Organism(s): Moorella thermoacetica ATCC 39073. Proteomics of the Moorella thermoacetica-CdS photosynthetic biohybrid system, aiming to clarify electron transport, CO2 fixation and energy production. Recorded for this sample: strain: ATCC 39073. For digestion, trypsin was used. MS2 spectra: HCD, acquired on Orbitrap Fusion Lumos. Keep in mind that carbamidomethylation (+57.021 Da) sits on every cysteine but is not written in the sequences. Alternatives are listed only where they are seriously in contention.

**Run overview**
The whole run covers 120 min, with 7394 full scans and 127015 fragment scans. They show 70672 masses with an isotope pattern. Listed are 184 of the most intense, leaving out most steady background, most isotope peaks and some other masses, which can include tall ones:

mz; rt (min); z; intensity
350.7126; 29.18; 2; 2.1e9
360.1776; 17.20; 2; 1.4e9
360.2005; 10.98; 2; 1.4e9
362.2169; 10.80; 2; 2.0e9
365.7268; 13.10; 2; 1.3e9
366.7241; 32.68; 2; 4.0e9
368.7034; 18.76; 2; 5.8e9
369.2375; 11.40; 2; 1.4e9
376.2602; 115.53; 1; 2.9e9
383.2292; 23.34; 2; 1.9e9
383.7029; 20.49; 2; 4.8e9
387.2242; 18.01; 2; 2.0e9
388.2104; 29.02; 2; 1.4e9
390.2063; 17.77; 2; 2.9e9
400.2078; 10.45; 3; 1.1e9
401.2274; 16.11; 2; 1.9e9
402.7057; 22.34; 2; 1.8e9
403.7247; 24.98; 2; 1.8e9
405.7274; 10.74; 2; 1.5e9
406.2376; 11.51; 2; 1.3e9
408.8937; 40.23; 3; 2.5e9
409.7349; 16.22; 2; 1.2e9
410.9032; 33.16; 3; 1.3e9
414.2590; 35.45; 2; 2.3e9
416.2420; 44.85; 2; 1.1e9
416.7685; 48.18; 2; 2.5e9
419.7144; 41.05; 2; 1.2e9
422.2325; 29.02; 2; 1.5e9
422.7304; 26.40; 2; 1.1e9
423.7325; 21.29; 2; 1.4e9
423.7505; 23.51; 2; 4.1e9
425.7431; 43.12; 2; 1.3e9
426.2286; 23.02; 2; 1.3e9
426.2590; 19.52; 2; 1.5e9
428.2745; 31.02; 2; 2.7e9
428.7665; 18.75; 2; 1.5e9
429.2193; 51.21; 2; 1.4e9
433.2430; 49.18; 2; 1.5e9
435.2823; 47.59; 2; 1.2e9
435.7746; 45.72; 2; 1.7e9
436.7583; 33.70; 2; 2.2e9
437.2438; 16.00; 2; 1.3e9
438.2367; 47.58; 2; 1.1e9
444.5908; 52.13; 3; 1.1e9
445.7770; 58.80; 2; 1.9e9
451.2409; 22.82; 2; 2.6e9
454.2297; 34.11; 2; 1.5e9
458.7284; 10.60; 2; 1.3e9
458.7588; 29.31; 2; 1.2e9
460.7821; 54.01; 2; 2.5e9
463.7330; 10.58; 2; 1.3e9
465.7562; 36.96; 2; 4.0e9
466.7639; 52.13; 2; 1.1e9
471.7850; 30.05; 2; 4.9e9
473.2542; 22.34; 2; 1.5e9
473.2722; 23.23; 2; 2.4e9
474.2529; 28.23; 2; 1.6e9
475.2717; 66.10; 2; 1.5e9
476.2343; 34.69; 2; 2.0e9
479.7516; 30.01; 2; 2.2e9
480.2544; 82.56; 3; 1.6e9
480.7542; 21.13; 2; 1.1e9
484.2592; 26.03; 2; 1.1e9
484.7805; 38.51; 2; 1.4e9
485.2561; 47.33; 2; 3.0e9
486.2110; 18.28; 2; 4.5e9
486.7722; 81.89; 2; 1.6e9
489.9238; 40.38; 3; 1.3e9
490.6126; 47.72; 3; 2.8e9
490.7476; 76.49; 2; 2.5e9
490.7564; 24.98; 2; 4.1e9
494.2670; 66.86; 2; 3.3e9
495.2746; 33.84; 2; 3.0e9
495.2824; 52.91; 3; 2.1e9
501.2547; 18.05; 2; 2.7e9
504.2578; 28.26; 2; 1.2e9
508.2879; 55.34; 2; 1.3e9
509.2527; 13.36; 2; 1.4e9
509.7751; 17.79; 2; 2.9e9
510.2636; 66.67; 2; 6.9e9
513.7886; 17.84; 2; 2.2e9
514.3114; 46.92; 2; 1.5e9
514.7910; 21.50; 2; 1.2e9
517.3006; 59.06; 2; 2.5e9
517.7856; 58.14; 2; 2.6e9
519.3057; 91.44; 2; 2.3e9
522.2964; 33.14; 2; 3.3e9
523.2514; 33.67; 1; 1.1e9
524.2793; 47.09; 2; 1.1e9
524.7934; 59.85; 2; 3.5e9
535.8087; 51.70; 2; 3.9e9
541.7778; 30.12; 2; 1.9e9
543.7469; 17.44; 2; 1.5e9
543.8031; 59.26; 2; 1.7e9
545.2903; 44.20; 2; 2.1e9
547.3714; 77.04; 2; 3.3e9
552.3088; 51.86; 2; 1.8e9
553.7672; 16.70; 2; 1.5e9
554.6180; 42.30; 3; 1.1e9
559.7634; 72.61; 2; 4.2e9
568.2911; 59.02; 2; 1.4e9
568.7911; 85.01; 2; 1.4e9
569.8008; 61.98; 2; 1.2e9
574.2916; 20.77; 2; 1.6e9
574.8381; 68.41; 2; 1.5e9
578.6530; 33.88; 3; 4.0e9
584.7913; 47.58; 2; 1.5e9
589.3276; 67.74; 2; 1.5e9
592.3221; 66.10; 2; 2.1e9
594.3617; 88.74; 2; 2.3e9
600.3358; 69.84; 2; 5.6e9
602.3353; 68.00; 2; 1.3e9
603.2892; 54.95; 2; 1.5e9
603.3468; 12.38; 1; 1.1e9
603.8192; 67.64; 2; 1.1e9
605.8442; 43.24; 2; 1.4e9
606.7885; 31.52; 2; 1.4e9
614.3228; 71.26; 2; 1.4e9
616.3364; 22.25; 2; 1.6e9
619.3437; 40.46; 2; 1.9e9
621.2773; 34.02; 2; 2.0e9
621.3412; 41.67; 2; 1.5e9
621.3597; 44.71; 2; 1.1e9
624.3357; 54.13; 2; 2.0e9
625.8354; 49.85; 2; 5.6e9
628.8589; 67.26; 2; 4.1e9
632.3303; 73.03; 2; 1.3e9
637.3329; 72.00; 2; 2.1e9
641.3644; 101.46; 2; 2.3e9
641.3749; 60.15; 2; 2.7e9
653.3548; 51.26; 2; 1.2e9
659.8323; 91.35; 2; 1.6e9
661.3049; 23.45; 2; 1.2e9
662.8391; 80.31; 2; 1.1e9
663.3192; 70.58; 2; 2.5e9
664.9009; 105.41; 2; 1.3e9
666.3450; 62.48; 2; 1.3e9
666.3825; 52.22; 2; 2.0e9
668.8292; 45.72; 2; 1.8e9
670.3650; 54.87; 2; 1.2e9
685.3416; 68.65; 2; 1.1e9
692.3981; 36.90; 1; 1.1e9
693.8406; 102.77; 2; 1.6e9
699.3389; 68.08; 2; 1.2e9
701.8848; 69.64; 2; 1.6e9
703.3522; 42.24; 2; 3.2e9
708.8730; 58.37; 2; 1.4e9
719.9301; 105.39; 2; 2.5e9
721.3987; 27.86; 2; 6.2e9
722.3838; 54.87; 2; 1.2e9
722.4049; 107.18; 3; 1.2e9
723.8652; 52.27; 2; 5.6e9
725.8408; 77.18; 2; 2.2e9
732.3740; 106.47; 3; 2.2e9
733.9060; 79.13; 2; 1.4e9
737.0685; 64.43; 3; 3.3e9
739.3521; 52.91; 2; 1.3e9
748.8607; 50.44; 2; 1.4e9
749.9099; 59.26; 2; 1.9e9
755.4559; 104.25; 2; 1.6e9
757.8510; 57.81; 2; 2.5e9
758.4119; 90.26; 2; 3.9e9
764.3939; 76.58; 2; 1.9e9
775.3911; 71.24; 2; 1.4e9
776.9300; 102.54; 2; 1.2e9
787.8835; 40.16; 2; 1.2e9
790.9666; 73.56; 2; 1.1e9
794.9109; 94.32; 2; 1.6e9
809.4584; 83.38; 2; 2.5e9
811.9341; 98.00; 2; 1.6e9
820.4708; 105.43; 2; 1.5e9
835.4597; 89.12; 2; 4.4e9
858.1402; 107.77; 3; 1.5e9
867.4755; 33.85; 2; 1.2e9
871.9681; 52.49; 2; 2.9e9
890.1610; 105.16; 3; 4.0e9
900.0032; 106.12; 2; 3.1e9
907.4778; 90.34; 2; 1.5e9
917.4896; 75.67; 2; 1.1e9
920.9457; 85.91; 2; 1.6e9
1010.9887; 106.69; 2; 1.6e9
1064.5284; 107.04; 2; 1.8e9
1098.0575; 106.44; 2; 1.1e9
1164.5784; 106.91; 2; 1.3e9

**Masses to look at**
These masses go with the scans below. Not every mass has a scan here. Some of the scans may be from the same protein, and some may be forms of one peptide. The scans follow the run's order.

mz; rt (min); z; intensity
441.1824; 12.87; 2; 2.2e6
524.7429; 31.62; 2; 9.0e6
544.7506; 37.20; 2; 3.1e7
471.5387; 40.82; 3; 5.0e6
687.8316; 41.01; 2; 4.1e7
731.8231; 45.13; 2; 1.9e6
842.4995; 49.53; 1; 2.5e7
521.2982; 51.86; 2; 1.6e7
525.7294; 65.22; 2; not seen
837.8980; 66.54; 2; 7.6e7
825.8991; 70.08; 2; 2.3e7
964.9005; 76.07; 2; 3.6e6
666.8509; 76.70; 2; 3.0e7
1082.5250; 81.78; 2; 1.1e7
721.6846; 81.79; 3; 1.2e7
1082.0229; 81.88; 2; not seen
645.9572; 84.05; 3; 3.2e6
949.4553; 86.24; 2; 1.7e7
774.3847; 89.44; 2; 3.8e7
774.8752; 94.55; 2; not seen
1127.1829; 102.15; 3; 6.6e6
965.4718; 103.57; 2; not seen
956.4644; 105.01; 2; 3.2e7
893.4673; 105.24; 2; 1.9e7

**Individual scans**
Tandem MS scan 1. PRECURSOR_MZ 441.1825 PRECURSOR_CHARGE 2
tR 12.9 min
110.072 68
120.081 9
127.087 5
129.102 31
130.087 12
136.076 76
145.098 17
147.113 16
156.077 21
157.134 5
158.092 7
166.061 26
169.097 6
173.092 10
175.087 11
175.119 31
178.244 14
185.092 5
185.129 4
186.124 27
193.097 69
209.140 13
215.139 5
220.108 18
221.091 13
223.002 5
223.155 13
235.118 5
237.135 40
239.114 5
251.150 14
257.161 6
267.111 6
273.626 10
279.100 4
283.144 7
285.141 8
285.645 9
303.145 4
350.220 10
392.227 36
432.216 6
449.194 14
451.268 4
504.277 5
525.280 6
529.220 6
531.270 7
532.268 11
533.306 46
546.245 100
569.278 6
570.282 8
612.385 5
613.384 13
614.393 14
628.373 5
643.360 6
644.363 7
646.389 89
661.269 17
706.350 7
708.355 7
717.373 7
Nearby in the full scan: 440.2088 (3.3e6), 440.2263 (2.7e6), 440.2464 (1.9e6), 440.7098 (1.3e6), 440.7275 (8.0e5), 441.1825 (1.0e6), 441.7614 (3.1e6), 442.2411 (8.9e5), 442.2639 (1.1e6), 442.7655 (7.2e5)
Peptide call: GYDPNCR
Confidence in the match: very likely
Interpreted peaks:
136.076 imm Y
158.092 y1-NH3
175.119 y1
193.097 a2
221.091 b2
273.626 y4²⁺
449.194 y3
529.220 y4-NH3
546.245 y4
661.269 y5
Further peaks fit a co-eluting peptide: VHLTSAVR, 2+, precursor 441.76. Ions: b2 237.135, b3 350.220, b4 451.268, y5 533.306, y6 646.389

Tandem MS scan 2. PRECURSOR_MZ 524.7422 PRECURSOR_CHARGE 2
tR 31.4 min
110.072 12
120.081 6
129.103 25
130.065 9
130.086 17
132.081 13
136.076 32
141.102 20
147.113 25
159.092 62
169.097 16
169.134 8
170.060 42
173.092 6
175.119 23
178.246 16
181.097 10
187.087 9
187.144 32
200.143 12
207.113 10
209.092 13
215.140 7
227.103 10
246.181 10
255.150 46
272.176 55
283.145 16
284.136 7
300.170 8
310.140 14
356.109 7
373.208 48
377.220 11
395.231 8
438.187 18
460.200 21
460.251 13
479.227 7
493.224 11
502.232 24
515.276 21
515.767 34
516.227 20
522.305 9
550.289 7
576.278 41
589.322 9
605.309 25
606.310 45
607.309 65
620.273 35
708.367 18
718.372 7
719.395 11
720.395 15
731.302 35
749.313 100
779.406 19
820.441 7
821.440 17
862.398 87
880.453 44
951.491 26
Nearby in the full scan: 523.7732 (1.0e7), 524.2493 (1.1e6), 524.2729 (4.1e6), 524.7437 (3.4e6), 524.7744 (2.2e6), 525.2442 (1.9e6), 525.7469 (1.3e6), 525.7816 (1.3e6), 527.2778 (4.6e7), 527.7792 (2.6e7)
Peptide call: WLECSPEK
Confidence in the match: near certain
Interpreted peaks:
129.103 y1-H2O
130.086 y1-NH3
147.113 y1
159.092 imm W
272.176 a2
300.170 b2
373.208 y3
516.227 precursor-NH3²⁺
620.273 y5
731.302 y6-H2O
749.313 y6
862.398 y7

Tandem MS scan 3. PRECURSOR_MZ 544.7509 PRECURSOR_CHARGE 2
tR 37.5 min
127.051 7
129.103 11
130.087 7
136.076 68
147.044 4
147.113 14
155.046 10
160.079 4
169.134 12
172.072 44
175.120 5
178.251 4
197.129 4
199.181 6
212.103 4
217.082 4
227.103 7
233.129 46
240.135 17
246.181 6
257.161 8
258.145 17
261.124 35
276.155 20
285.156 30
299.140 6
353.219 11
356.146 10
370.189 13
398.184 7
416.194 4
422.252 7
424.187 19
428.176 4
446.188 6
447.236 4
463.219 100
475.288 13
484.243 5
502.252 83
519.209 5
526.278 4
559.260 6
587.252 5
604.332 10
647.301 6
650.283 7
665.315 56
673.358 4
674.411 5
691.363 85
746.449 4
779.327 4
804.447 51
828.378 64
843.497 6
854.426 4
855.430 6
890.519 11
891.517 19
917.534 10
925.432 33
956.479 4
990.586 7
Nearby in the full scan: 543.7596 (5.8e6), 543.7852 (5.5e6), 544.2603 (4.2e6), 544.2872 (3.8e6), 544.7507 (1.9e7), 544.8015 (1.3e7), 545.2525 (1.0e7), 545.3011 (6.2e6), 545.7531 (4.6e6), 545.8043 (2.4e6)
Peptide call: YPYYPEEK
Confidence in the match: near certain
Interpreted peaks:
129.103 y1-H2O
130.087 y1-NH3
136.076 imm Y
147.113 y1
227.103 int(PE)
233.129 a2
258.145 y2-H2O
261.124 b2
276.155 y2
356.146 int(PEE)
424.187 b3
463.219 y7²⁺
484.243 y4-H2O
502.252 y4
519.209 int(YPEE)
587.252 b4
647.301 y5-H2O
650.283 int(PYYPE)
665.315 y5
779.327 int(PYYPEE)
828.378 y6
925.432 y7
Further peaks fit a co-eluting peptide: GNLLSETQVK, 2+, precursor 544.80. Ions: b2 172.072, y2 246.181, b3 285.156, y4 475.288, y5 604.332, y6 691.363, y7 804.447, y8 917.534

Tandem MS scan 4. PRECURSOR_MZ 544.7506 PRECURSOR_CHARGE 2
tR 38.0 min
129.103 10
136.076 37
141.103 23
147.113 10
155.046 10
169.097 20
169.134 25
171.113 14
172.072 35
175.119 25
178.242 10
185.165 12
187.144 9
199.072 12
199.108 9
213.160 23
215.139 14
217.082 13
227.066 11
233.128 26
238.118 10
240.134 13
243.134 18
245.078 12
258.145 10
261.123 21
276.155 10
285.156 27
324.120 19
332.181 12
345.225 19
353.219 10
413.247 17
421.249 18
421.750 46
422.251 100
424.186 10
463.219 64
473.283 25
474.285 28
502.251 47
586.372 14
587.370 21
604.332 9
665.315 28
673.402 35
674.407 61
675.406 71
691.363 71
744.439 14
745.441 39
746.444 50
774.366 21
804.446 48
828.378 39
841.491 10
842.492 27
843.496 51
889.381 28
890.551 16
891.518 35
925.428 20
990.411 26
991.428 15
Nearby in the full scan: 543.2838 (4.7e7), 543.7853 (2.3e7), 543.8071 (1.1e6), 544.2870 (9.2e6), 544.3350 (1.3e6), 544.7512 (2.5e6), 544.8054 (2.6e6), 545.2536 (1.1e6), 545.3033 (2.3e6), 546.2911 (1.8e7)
Same precursor as scan 3 and at about the same time. The peaks in common include scan 3's b3, y1, y2, y4, y5, y6, y7 and y7²⁺.
Peptide call: YPYYPEEK
Confidence in the match: near certain
Interpreted peaks:
129.103 y1-H2O
136.076 imm Y
147.113 y1
233.128 a2
258.145 y2-H2O
261.123 b2
276.155 y2
424.186 b3
463.219 y7²⁺
502.251 y4
665.315 y5
828.378 y6
925.428 y7
Further peaks fit a co-eluting peptide: EDPASIQGLR, 2+, precursor 543.28. Ions: y1 175.119, b2 245.078, y3 345.225, y4 473.283, y5 586.372, y6 673.402, y7 744.439, y8 841.491

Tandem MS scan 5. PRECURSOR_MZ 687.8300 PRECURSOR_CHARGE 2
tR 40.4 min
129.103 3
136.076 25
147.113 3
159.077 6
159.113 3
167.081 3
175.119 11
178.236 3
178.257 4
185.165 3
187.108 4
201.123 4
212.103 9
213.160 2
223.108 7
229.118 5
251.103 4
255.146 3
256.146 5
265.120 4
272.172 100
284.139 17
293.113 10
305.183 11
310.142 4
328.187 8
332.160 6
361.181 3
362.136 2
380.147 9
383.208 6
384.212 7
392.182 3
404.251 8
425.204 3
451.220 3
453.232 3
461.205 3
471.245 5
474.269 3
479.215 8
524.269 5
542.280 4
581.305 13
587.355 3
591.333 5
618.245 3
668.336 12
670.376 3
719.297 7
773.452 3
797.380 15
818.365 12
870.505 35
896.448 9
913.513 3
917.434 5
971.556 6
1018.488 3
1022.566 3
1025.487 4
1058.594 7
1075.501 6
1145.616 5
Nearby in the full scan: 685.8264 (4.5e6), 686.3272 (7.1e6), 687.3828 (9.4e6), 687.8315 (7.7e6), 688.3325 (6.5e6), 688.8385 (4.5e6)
Peptide call: VSYEVESPPDPR
Confidence in the match: near certain
Interpreted peaks:
136.076 imm Y
159.113 a2
175.119 y1
187.108 b2
201.123 int(EV-CO)
223.108 int(SY-CO)
229.118 int(EV)
251.103 int(SY)
255.146 y2-NH3
265.120 int(YE-CO)
272.172 y2
293.113 int(YE)
310.142 int(PPD)
332.160 b3-H2O
362.136 int(SYE-H2O)
380.147 int(SYE)
392.182 int(YEV)
451.220 a4
461.205 b4-H2O
479.215 b4
581.305 y5
668.336 y6
797.380 y7
896.448 y8
1025.487 y9

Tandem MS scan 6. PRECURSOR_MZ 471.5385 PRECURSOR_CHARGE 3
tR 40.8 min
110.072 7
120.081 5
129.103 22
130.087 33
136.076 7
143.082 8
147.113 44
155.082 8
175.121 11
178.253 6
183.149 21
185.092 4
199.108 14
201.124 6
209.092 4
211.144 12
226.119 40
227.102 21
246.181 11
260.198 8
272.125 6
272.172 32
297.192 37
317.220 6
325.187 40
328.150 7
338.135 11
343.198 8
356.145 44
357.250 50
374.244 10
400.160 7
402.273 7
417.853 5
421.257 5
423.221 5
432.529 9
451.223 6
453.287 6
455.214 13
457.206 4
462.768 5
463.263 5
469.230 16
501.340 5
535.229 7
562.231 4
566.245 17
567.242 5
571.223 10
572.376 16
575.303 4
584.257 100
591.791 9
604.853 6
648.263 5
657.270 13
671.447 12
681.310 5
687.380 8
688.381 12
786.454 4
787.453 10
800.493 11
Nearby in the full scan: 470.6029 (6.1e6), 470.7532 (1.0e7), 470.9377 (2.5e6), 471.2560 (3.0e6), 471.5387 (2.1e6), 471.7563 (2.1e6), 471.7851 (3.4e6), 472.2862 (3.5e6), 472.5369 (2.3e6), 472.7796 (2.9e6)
Peptide call: not identified

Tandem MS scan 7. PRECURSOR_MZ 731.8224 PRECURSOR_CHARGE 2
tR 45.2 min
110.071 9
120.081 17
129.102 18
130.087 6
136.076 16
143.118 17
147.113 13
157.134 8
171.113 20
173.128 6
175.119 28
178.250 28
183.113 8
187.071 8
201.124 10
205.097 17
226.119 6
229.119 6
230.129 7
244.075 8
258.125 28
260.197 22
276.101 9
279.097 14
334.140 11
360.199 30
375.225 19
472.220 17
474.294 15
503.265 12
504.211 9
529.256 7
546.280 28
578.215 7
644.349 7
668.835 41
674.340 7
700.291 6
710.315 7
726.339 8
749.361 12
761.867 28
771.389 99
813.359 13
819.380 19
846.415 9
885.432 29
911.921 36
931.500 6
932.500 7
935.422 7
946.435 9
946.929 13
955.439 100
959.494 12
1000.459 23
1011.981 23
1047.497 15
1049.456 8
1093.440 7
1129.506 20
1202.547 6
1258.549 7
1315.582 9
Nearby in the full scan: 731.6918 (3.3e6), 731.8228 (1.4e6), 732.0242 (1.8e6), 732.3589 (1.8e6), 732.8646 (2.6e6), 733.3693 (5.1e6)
Peptide call: FGEEDNPQWGQR
Confidence in the match: near certain
Interpreted peaks:
120.081 imm F
175.119 y1
205.097 b2
334.140 b3
360.199 y3
529.256 y4-NH3
546.280 y4
578.215 b5
674.340 y5
771.389 y6
885.432 y7
1000.459 y8
1129.506 y9
1258.549 y10
1315.582 y11

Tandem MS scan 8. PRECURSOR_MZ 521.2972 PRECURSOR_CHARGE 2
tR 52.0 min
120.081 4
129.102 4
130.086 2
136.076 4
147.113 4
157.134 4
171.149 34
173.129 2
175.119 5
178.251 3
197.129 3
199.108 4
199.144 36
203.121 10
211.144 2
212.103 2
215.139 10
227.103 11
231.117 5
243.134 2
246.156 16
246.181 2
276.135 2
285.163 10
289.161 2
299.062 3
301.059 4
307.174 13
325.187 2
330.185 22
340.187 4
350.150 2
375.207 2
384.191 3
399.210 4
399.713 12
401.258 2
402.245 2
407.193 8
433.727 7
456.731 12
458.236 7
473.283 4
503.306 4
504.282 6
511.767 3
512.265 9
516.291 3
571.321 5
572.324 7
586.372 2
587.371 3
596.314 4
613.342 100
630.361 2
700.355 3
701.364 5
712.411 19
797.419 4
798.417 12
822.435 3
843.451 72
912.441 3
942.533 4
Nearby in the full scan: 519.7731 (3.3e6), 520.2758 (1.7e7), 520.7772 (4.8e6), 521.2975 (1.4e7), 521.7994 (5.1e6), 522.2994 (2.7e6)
Peptide call: VVMVPNLGGR
Confidence in the match: near certain
Interpreted peaks:
171.149 a2
175.119 y1
197.129 int(VP)
199.144 b2
203.121 int(VM-CO)
212.103 int(PN)
231.117 int(VM)
289.161 y3
307.174 y6²⁺
325.187 int(PNL)
330.185 b3
402.245 y4
516.291 y5
596.314 y6-NH3
613.342 y6
712.411 y7
843.451 y8
Further peaks fit a co-eluting peptide: ELPELPDAR, 2+, precursor 520.28. Ions: b2 243.134, y2 246.156, b3 340.187, y4 458.236, y5 571.321, y7 797.419

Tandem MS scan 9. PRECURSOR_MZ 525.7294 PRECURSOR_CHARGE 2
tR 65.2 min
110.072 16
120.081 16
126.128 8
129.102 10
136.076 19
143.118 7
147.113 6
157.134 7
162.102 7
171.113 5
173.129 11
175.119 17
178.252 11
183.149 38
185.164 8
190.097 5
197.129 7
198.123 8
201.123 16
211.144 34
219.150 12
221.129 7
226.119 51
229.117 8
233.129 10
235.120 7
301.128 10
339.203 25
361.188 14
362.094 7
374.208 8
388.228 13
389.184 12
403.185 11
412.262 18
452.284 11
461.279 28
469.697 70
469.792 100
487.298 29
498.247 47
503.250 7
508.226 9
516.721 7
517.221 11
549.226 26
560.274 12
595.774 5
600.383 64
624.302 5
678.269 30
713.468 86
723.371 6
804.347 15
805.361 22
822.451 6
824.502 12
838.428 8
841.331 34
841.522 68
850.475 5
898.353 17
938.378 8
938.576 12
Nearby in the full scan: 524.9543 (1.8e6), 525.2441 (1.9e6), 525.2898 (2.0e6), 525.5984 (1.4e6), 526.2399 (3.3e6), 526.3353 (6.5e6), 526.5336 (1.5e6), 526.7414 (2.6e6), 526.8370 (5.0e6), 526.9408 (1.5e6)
Peptide call: no confident match

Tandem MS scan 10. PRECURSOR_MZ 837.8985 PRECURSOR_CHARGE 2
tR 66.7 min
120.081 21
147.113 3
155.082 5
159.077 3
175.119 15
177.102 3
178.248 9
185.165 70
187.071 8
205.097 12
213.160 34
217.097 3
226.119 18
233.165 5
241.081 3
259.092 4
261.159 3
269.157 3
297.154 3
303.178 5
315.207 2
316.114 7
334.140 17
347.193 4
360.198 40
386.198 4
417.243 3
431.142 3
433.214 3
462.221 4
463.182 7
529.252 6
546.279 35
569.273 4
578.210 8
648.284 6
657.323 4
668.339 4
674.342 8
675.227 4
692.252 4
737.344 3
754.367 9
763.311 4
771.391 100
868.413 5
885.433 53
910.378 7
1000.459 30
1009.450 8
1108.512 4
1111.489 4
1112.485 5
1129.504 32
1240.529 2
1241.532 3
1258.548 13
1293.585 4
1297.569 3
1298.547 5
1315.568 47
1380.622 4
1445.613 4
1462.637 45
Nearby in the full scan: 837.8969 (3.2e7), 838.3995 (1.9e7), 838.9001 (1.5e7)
Against scan 7, this peptide measures about 212.15 Da heavier. Shared peaks include scan 7's y3, y4, y5, y6, y7, y8, y10 and y11.
Peptide call: VIFGEEDNPQWGQR
Confidence in the match: near certain
Interpreted peaks:
120.081 imm F
159.077 int(GE-CO)
175.119 y1
177.102 int(FG-CO)
185.165 a2
187.071 int(GE)
205.097 int(FG)
213.160 b2
226.119 int(PQ)
233.165 int(IF-CO)
241.081 int(EE-H2O)
259.092 int(EE)
261.159 int(IF)
303.178 y2
316.114 int(GEE)
334.140 int(FGE)
360.198 y3
431.142 int(GEED)
463.182 int(FGEE)
529.252 y4-NH3
546.279 y4
657.323 b6-H2O
674.342 y5
754.367 y6-NH3
771.391 y6
868.413 y7-NH3
885.433 y7
1000.459 y8
1112.485 b10-NH3
1240.529 y10-H2O
1241.532 y10-H2O M+1
1258.548 y10
1315.568 y11
1445.613 y12-NH3
1462.637 y12

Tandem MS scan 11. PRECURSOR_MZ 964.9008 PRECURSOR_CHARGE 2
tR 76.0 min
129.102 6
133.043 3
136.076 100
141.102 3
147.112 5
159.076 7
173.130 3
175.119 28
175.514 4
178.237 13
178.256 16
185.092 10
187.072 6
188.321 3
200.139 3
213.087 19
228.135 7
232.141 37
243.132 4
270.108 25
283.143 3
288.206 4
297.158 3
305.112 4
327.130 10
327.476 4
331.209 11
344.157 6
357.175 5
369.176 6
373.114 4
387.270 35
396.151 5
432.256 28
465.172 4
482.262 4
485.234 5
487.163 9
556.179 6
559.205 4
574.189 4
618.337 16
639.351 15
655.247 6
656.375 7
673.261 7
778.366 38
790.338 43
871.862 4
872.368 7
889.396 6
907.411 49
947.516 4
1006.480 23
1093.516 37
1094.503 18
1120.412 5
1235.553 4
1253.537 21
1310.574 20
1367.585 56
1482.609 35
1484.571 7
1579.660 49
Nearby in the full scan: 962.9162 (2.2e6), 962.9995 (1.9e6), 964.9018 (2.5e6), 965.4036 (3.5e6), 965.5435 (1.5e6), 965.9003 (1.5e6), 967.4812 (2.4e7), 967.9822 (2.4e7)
Peptide call: DAYPDGGCSVECWTVGR
Confidence in the match: near certain
Interpreted peaks:
133.043 imm C(cam)
136.076 imm Y
159.076 a2
175.119 y1
185.092 int(PD-CO)
187.072 b2
213.087 int(PD)
232.141 y2
270.108 int(PDG)
327.130 int(PDGG)
331.209 y3
432.256 y4
487.163 int(PDGGC)
618.337 y5
778.366 y6
790.338 y14²⁺
871.862 y15²⁺
872.368 y15²⁺ M+1
889.396 y7-H2O
907.411 y7
1006.480 y8
1093.516 y9
1253.537 y10
1310.574 y11
1367.585 y12
1482.609 y13
1579.660 y14

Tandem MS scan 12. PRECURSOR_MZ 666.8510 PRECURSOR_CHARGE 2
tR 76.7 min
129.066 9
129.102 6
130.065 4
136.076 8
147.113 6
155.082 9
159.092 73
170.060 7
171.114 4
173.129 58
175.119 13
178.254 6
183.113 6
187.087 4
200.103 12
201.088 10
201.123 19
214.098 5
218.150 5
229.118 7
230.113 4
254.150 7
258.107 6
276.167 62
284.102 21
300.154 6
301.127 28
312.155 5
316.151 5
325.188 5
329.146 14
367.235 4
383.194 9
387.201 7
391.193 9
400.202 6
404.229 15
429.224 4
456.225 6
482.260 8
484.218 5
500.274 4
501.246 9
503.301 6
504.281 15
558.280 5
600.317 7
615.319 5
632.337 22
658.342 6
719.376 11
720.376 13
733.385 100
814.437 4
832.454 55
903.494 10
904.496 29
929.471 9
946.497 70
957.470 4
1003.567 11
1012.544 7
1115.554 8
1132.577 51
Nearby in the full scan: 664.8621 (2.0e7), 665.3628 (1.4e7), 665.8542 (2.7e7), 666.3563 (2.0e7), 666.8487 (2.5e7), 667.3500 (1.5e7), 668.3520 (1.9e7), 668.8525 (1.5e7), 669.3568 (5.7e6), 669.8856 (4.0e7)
Peptide call: SIWNVTQLDTR
Confidence in the match: near certain
Interpreted peaks:
159.092 imm W
173.129 a2
175.119 y1
183.113 b2-H2O
201.123 b2
229.118 int(LD)
230.113 int(TQ)
276.167 y2
387.201 b3
391.193 y3
400.202 int(WNV)
484.218 b4-NH3
501.246 b4
504.281 y4
558.280 y9-NH3²⁺
600.317 b5
632.337 y5
658.342 precursor-NH3²⁺
733.385 y6
814.437 y7-H2O
832.454 y7
929.471 y8-NH3
946.497 y8
1115.554 y9-NH3
1132.577 y9

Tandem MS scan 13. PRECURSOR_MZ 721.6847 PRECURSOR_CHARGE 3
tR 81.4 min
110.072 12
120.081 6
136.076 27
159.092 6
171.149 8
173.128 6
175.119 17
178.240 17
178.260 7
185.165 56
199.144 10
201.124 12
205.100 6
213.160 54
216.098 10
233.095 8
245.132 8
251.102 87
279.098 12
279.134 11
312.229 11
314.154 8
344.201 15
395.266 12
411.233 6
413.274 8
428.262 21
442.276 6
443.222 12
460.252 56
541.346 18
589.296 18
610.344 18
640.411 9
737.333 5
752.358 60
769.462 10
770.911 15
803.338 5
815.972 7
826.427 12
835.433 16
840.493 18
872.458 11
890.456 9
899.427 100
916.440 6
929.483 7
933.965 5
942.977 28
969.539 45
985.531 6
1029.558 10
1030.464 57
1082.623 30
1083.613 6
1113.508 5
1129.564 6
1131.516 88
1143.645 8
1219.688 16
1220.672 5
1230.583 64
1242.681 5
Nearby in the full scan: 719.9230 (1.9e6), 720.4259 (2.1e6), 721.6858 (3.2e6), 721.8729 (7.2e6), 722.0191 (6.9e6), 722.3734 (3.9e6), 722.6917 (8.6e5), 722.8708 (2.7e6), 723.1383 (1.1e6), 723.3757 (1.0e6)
Peptide call: DYSQETGYHIEAEVLGPVR
Confidence in the match: near certain
Interpreted peaks:
110.072 imm H
136.076 imm Y
175.119 y1
251.102 a2
279.098 b2
411.233 y4-NH3
428.262 y4
541.346 y5
610.344 y11²⁺
640.411 y6
769.462 y7
770.911 y14²⁺
803.338 b14-NH3²⁺
826.427 y15-H2O²⁺
835.433 y15²⁺
840.493 y8
890.456 y16-H2O²⁺
933.965 y17-H2O²⁺
942.977 y17²⁺
969.539 y9
1082.623 y10
1219.688 y11
Further peaks fit a co-eluting peptide: LVVTMFYEPSTR, 2+, precursor 721.87. Ions: b2 213.160, b3 312.229, b4 413.274, y4 460.252, y5 589.296, y6 752.358, y7 899.427, y8 1030.464, y9 1131.516, y10 1230.583

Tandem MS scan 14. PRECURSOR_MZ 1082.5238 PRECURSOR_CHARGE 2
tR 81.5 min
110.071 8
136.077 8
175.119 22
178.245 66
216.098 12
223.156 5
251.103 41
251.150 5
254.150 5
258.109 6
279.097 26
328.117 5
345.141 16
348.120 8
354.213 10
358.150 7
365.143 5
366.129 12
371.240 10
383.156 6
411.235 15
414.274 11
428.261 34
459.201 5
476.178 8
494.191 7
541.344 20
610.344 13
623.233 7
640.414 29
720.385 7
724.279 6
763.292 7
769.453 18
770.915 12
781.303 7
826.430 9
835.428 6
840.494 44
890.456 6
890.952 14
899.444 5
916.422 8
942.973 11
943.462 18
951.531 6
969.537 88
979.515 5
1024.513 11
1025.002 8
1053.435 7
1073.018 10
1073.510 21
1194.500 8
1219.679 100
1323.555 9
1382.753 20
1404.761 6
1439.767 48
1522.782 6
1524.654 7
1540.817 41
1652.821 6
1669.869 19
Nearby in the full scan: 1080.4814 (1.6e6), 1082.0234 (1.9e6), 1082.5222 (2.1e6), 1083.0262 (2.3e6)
Peptide call: DYSQETGYHIEAEVLGPVR as its M+1 isotope
Confidence in the match: near certain
Interpreted peaks:
110.071 imm H
136.077 imm Y
175.119 y1
216.098 int(SQ)
223.156 int(HI-CO)
251.103 a2
251.150 int(HI)
254.150 int(GPV)
258.109 int(QE)
279.097 b2
345.141 int(SQE)
348.120 b3-H2O
354.213 y3-NH3
358.150 int(GYH)
366.129 b3
371.240 y3
411.235 y4-NH3
428.261 y4
459.201 int(TGYH)
476.178 b4-H2O
494.191 b4
541.344 y5
610.344 y11²⁺
623.233 b5
640.414 y6
720.385 y13²⁺
724.279 b6
763.292 b7-H2O
769.453 y7
770.915 y14²⁺
781.303 b7
826.430 y15-H2O²⁺
835.428 y15²⁺
840.494 y8
890.456 y16-H2O²⁺
890.952 y16-NH3²⁺
899.444 y16²⁺
942.973 y17²⁺
951.531 y9-H2O
969.537 y9
1024.513 y18²⁺
1073.018 precursor-H2O²⁺
1073.510 precursor-NH3²⁺
1194.500 b10
1219.679 y11
1323.555 b11
1382.753 y12
1439.767 y13
1522.782 y14-H2O
1540.817 y14
1652.821 y15-NH3
1669.869 y15

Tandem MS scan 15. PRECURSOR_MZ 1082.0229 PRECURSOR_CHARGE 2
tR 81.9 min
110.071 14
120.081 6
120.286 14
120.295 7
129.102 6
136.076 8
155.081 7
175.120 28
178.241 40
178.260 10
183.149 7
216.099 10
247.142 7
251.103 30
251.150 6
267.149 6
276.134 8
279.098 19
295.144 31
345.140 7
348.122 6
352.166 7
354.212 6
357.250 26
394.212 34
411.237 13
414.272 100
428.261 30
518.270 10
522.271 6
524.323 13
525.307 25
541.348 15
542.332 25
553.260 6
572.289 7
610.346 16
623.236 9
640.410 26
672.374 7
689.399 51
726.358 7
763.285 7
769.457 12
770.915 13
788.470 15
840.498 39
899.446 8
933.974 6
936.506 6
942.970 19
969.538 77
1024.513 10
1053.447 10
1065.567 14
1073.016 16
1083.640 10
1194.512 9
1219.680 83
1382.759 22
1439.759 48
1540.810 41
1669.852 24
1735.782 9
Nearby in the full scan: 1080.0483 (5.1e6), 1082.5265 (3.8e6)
The same neutral mass as scan 13, in a different charge state. The peaks in common include scan 13's y6, y7, y8, y9, y11, y11²⁺, y14²⁺ and y17²⁺.
Peptide call: DYSQETGYHIEAEVLGPVR
Confidence in the match: near certain
Interpreted peaks:
110.071 imm H
136.076 imm Y
155.081 int(GP)
175.120 y1
216.099 int(SQ)
251.103 a2
251.150 int(HI)
279.098 b2
345.140 int(SQE)
348.122 b3-H2O
354.212 y3-NH3
411.237 y4-NH3
428.261 y4
524.323 y5-NH3
541.348 y5
610.346 y11²⁺
623.236 b5
640.410 y6
763.285 b7-H2O
769.457 y7
770.915 y14²⁺
840.498 y8
899.446 y16²⁺
933.974 y17-H2O²⁺
942.970 y17²⁺
969.538 y9
1024.513 y18²⁺
1073.016 precursor-H2O²⁺
1194.512 b10
1219.680 y11
1382.759 y12
1439.759 y13
1540.810 y14
1669.852 y15
1735.782 b15

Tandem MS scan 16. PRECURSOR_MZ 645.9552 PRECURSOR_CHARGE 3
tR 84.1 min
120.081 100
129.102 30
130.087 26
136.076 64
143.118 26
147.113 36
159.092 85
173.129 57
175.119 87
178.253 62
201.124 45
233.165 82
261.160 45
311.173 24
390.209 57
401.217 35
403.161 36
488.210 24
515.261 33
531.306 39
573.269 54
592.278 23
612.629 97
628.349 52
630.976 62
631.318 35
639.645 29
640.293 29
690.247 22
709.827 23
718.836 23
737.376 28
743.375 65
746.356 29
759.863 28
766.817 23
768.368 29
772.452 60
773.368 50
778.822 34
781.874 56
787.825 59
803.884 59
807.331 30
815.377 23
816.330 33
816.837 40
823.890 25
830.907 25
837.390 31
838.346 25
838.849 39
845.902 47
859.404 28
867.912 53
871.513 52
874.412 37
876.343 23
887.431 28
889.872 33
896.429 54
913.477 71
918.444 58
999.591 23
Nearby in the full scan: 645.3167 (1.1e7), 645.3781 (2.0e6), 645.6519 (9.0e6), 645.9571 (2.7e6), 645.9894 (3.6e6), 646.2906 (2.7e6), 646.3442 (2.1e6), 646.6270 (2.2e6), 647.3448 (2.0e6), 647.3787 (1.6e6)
Peptide call: LFTPEENYGDGSIAAWK with a potassium ion in place of a proton (+37.956 Da); the site is not settled
Confidence in the match: long shot
Interpreted peaks:
120.081 imm F
129.102 y1-H2O
130.087 y1-NH3
136.076 imm Y
147.113 y1
159.092 imm W
233.165 a2
261.160 b2
778.822 y14-H2O²⁺
787.825 y14²⁺
838.346 y15²⁺
838.849 y15²⁺ M+1
887.431 y9-NH3

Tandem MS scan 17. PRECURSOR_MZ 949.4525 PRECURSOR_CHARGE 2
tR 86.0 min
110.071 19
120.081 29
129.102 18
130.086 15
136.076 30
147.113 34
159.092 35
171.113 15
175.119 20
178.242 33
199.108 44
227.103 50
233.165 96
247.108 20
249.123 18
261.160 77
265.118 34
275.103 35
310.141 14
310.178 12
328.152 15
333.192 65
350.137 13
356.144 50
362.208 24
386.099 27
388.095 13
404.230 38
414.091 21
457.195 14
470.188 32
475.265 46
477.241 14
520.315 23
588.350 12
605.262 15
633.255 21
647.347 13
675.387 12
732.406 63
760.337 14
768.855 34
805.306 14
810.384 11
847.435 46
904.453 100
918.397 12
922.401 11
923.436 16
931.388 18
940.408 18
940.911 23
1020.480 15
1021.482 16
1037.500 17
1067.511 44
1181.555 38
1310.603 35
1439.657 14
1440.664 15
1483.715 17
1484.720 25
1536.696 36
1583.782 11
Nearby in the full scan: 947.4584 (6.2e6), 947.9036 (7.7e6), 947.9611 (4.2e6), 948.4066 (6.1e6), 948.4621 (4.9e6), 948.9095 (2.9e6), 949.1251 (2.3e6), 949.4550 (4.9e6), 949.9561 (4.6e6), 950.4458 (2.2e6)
Peptide call: LFTPEENYGDGSIAAWK
Confidence in the match: near certain
Interpreted peaks:
120.081 imm F
129.102 y1-H2O
130.086 y1-NH3
136.076 imm Y
147.113 y1
159.092 imm W
171.113 int(TP-CO)
199.108 int(TP)
227.103 int(PE)
233.165 a2
249.123 int(FT)
261.160 b2
310.141 int(TPE-H2O)
328.152 int(TPE)
333.192 y2
356.144 int(PEE)
362.208 b3
404.230 y3
457.195 int(TPEE)
470.188 int(PEEN)
475.265 y4
588.350 y5
633.255 int(PEENY)
675.387 y6
732.406 y7
760.337 y14-NH3²⁺
768.855 y14²⁺
847.435 y8
904.453 y9
1067.511 y10
1181.555 y11
1310.603 y12
1439.657 y13
1440.664 y13 M+1
1536.696 y14

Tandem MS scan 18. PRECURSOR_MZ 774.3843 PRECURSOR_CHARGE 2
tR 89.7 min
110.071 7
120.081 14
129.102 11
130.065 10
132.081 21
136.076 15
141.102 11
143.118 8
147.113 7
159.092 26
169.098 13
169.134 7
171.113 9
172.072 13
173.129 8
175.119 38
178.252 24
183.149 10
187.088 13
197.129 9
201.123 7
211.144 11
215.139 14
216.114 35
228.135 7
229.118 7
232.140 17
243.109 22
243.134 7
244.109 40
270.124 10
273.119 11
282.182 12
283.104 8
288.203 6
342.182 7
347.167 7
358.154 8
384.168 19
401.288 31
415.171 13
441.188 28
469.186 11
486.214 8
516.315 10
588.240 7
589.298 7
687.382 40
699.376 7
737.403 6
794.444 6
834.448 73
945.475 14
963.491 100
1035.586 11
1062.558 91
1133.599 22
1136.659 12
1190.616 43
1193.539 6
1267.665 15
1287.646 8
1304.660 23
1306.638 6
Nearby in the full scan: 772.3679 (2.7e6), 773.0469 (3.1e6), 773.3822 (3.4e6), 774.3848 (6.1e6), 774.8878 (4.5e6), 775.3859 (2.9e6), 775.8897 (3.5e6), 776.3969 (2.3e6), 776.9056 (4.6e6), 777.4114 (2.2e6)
Peptide call: GWNGAVEFGNDLIR
Confidence in the match: near certain
Interpreted peaks:
120.081 imm F
143.118 int(AV-CO)
159.092 imm W
171.113 int(AV)
172.072 int(NG)
175.119 y1
201.123 int(VE-CO)
216.114 a2
228.135 int(GAV)
229.118 int(VE)
243.109 int(NGA)
244.109 b2
288.203 y2
358.154 b3
401.288 y3
415.171 b4
469.186 b5-NH3
486.214 b5
516.315 y4
687.382 y6
834.448 y7
945.475 y8-H2O
963.491 y8
1062.558 y9
1133.599 y10
1190.616 y11
1287.646 y12-NH3
1304.660 y12

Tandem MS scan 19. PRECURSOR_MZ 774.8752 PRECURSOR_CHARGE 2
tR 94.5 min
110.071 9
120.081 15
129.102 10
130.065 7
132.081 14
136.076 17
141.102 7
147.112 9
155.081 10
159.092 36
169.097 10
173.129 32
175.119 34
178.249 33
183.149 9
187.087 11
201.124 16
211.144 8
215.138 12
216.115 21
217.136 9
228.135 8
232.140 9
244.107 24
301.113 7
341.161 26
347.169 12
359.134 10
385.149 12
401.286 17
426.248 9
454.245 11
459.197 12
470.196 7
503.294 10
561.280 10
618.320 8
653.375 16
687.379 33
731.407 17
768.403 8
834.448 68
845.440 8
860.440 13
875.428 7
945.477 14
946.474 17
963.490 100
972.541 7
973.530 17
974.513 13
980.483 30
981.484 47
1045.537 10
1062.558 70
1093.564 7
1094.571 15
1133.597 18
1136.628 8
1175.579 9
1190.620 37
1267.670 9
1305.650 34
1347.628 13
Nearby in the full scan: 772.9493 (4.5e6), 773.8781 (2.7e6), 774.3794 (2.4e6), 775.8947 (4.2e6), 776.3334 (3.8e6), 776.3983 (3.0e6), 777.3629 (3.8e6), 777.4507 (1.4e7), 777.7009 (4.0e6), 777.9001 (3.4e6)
Against scan 18, the neutral mass is about 0.98 Da heavier. Shared peaks include scan 18's y1, y3, y6, y7, y8, y9, y10 and y11. Shifted by that mass: that scan's b3 to 359.134, y12 to 1305.650.
Peptide call: GWN[+0.9840]GAVEFGNDLIR
Confidence in the match: near certain
Interpreted peaks:
120.081 imm F
159.092 imm W
175.119 y1
216.115 a2
228.135 int(GAV)
244.107 b2
359.134 b3
401.286 y3
687.379 y6
834.448 y7
945.477 y8-H2O
946.474 y8-H2O M+1
963.490 y8
1045.537 y9-NH3
1062.558 y9
1133.597 y10
1190.620 y11
1305.650 y12

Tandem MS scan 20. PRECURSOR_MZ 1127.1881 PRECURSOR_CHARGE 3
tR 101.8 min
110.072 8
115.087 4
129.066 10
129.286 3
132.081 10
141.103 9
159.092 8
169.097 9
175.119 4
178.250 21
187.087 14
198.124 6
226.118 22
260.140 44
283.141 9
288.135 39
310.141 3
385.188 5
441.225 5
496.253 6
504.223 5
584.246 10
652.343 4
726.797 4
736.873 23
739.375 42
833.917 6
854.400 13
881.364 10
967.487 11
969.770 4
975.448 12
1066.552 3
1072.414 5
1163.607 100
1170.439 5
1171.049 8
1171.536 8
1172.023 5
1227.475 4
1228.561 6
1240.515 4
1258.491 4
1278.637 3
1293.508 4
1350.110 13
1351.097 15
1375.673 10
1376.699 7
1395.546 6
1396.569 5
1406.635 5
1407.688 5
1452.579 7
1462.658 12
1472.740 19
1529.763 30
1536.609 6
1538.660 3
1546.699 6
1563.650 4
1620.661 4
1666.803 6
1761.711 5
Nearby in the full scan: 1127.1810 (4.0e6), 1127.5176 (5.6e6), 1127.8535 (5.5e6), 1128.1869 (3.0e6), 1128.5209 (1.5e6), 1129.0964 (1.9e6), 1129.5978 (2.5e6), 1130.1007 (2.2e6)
Peptide call: TWPAPQGWDTEEEWHGPPDPVLDSGVYTGR
Confidence in the match: near certain
Interpreted peaks:
110.072 imm H
141.103 int(PA-CO)
159.092 imm W
169.097 int(PA)
175.119 y1
198.124 int(PQ-CO)
226.118 int(PQ)
260.140 a2
283.141 int(PQG)
288.135 b2
310.141 int(PPD)
385.188 b3
496.253 y4
584.246 int(PQGWD)
652.343 y6
736.873 y14²⁺
739.375 y7
833.917 y16²⁺
854.400 y8
967.487 y9
1066.552 y10
1163.607 y11
1171.049 y21²⁺
1228.561 y22²⁺
1278.637 y12
1350.110 y24²⁺
1375.673 y13
1462.658 y26²⁺
1472.740 y14
1529.763 y15
1546.699 y28²⁺
1666.803 y16

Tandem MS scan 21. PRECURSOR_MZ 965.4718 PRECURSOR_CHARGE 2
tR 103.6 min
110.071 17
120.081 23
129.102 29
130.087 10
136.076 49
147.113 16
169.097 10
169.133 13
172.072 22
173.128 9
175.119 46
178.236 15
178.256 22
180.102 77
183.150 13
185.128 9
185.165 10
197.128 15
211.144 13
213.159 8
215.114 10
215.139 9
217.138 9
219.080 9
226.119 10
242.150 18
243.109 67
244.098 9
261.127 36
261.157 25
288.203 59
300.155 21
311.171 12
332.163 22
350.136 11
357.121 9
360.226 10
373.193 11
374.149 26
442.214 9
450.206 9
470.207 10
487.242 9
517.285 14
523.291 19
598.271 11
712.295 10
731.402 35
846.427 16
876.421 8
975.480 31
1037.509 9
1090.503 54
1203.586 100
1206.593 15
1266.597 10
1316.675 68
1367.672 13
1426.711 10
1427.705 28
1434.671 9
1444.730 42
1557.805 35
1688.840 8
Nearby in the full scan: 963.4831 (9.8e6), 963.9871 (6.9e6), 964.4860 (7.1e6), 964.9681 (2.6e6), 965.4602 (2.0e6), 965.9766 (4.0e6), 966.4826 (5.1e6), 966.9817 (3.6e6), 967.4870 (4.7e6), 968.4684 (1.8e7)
Peptide call: IM[+15.9949]AYDLGDYSFLYVNK as its M+2 isotope
Confidence in the match: likely
Interpreted peaks:
120.081 imm F
129.102 y1-H2O
130.087 y1-NH3
136.076 imm Y
147.113 y1
197.128 b2-CH4SO
261.127 b2
261.157 y2
332.163 b3
360.226 y3
523.291 y4

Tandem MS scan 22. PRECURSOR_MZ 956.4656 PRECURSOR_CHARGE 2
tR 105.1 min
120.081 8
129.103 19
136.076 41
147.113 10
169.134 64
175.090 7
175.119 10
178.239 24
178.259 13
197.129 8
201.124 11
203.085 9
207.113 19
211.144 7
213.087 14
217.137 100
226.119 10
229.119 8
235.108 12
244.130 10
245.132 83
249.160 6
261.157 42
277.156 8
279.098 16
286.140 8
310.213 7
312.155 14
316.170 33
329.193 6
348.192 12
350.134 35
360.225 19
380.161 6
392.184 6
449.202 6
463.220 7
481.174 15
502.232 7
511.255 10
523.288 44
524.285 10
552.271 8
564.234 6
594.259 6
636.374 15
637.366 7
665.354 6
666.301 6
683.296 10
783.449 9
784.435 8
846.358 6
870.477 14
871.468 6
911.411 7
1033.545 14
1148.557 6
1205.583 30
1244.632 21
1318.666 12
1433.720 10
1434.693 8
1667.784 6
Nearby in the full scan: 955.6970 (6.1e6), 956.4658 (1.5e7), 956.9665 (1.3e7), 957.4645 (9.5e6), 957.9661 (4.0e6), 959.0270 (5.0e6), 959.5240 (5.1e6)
Peptide call: IMAYDLGDYSFLYVNK
Confidence in the match: near certain
Interpreted peaks:
120.081 imm F
129.103 y1-H2O
136.076 imm Y
147.113 y1
175.090 int(MA-CO)
201.124 int(DL-CO)
203.085 int(MA)
207.113 int(AY-CO)
217.137 a2
229.119 int(DL)
235.108 int(AY)
244.130 y2-NH3
245.132 b2
249.160 int(LY-CO)
261.157 y2
277.156 int(LY)
279.098 int(YD)
286.140 int(DLG)
316.170 b3
348.192 int(SFL)
350.134 int(AYD)
360.225 y3
392.184 int(YDL)
449.202 int(YDLG)
463.220 int(AYDL)
481.174 int(MAYD)
511.255 int(YSFL)
523.288 y4
594.259 b5
636.374 y5
783.449 y6
870.477 y7
1033.545 y8
1148.557 y9
1205.583 y10
1318.666 y11
1433.720 y12
1667.784 y14

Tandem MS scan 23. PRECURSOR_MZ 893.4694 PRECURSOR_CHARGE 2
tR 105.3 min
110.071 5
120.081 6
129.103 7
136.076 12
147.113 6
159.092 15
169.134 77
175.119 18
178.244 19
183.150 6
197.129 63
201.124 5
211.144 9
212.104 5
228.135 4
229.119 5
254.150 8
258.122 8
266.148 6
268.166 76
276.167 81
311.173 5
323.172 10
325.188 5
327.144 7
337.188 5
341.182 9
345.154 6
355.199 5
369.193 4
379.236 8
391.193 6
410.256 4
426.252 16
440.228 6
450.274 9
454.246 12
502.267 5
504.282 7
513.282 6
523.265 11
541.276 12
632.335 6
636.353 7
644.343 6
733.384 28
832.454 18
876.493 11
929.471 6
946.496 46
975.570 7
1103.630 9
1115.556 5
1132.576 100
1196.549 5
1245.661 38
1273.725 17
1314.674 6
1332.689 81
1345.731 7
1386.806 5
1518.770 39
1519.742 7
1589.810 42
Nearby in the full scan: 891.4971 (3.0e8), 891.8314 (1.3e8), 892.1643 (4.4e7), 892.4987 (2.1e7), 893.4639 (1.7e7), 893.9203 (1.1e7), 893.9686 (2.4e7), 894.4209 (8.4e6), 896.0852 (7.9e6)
Compared with scan 12, the neutral mass is about 453.24 Da heavier. Recurring here: that scan's y2, y3, y4, y5, y6, y7, y8 and y9.
Peptide call: PVAWSIWNVTQLDTR
Confidence in the match: near certain
Interpreted peaks:
159.092 imm W
169.134 a2
175.119 y1
197.129 b2
201.124 int(SI)
229.119 int(LD)
258.122 int(AW)
268.166 b3
276.167 y2
327.144 int(AWS-H2O)
345.154 int(AWS)
391.193 y3
426.252 a4
454.246 b4
504.282 y4
513.282 a5
523.265 b5-H2O
541.276 b5
632.335 y5
636.353 b6-H2O
733.384 y6
832.454 y7
929.471 y8-NH3
946.496 y8
1115.556 y9-NH3
1132.576 y9
1245.661 y10
1314.674 y11-H2O
1332.689 y11
1518.770 y12
1589.810 y13

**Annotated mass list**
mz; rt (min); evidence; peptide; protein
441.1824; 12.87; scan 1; GYDPNCR; DUF4380 domain-containing protein (Q2RGX0)
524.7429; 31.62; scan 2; WLECSPEK; DUF4380 domain-containing protein (Q2RGX0)
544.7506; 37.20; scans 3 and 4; YPYYPEEK; DUF4380 domain-containing protein (Q2RGX0)
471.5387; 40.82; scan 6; unknown; -
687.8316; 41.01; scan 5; VSYEVESPPDPR; DUF4380 domain-containing protein (Q2RGX0)
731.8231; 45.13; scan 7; FGEEDNPQWGQR; DUF4380 domain-containing protein (Q2RGX0)
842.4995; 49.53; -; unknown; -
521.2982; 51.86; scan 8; VVMVPNLGGR; DUF4380 domain-containing protein (Q2RGX0)
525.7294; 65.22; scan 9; unknown; -
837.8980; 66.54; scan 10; VIFGEEDNPQWGQR; DUF4380 domain-containing protein (Q2RGX0)
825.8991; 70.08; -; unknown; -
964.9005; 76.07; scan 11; DAYPDGGCSVECWTVGR; DUF4380 domain-containing protein (Q2RGX0)
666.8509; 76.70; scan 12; SIWNVTQLDTR; DUF4380 domain-containing protein (Q2RGX0)
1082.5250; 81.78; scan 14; DYSQETGYHIEAEVLGPVR as its M+1 isotope; DUF4380 domain-containing protein (Q2RGX0)
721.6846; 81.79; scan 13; DYSQETGYHIEAEVLGPVR; DUF4380 domain-containing protein (Q2RGX0)
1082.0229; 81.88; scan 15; DYSQETGYHIEAEVLGPVR; DUF4380 domain-containing protein (Q2RGX0)
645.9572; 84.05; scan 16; LFTPEENYGDGSIAAWK with a potassium ion in place of a proton (+37.956 Da); the site is not settled (only a guess); DUF4380 domain-containing protein (Q2RGX0), if the peptide is right
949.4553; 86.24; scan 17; LFTPEENYGDGSIAAWK; DUF4380 domain-containing protein (Q2RGX0)
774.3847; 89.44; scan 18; GWNGAVEFGNDLIR; DUF4380 domain-containing protein (Q2RGX0)
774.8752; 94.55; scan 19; GWN[+0.9840]GAVEFGNDLIR; DUF4380 domain-containing protein (Q2RGX0)
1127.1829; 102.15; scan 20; TWPAPQGWDTEEEWHGPPDPVLDSGVYTGR; DUF4380 domain-containing protein (Q2RGX0)
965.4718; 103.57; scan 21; IM[+15.9949]AYDLGDYSFLYVNK as its M+2 isotope (uncertain); DUF4380 domain-containing protein (Q2RGX0), if the peptide is right
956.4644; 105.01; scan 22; IMAYDLGDYSFLYVNK; DUF4380 domain-containing protein (Q2RGX0)
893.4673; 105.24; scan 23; PVAWSIWNVTQLDTR; DUF4380 domain-containing protein (Q2RGX0)

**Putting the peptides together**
- Scans 1, 2, 3, 4, 5, 7, 8, 10, 11, 12, 13, 14, 15, 17, 18, 19, 20, 22 and 23: 15 peptides of DUF4380 domain-containing protein (Moth_2023, Q2RGX0). These scans cover residues 13-52, 58-74, 81-130, 161-175, 181-187, 204-217, 258-282 and 289-307 of its 430 residues. Scans 16 and 21 may belong here too.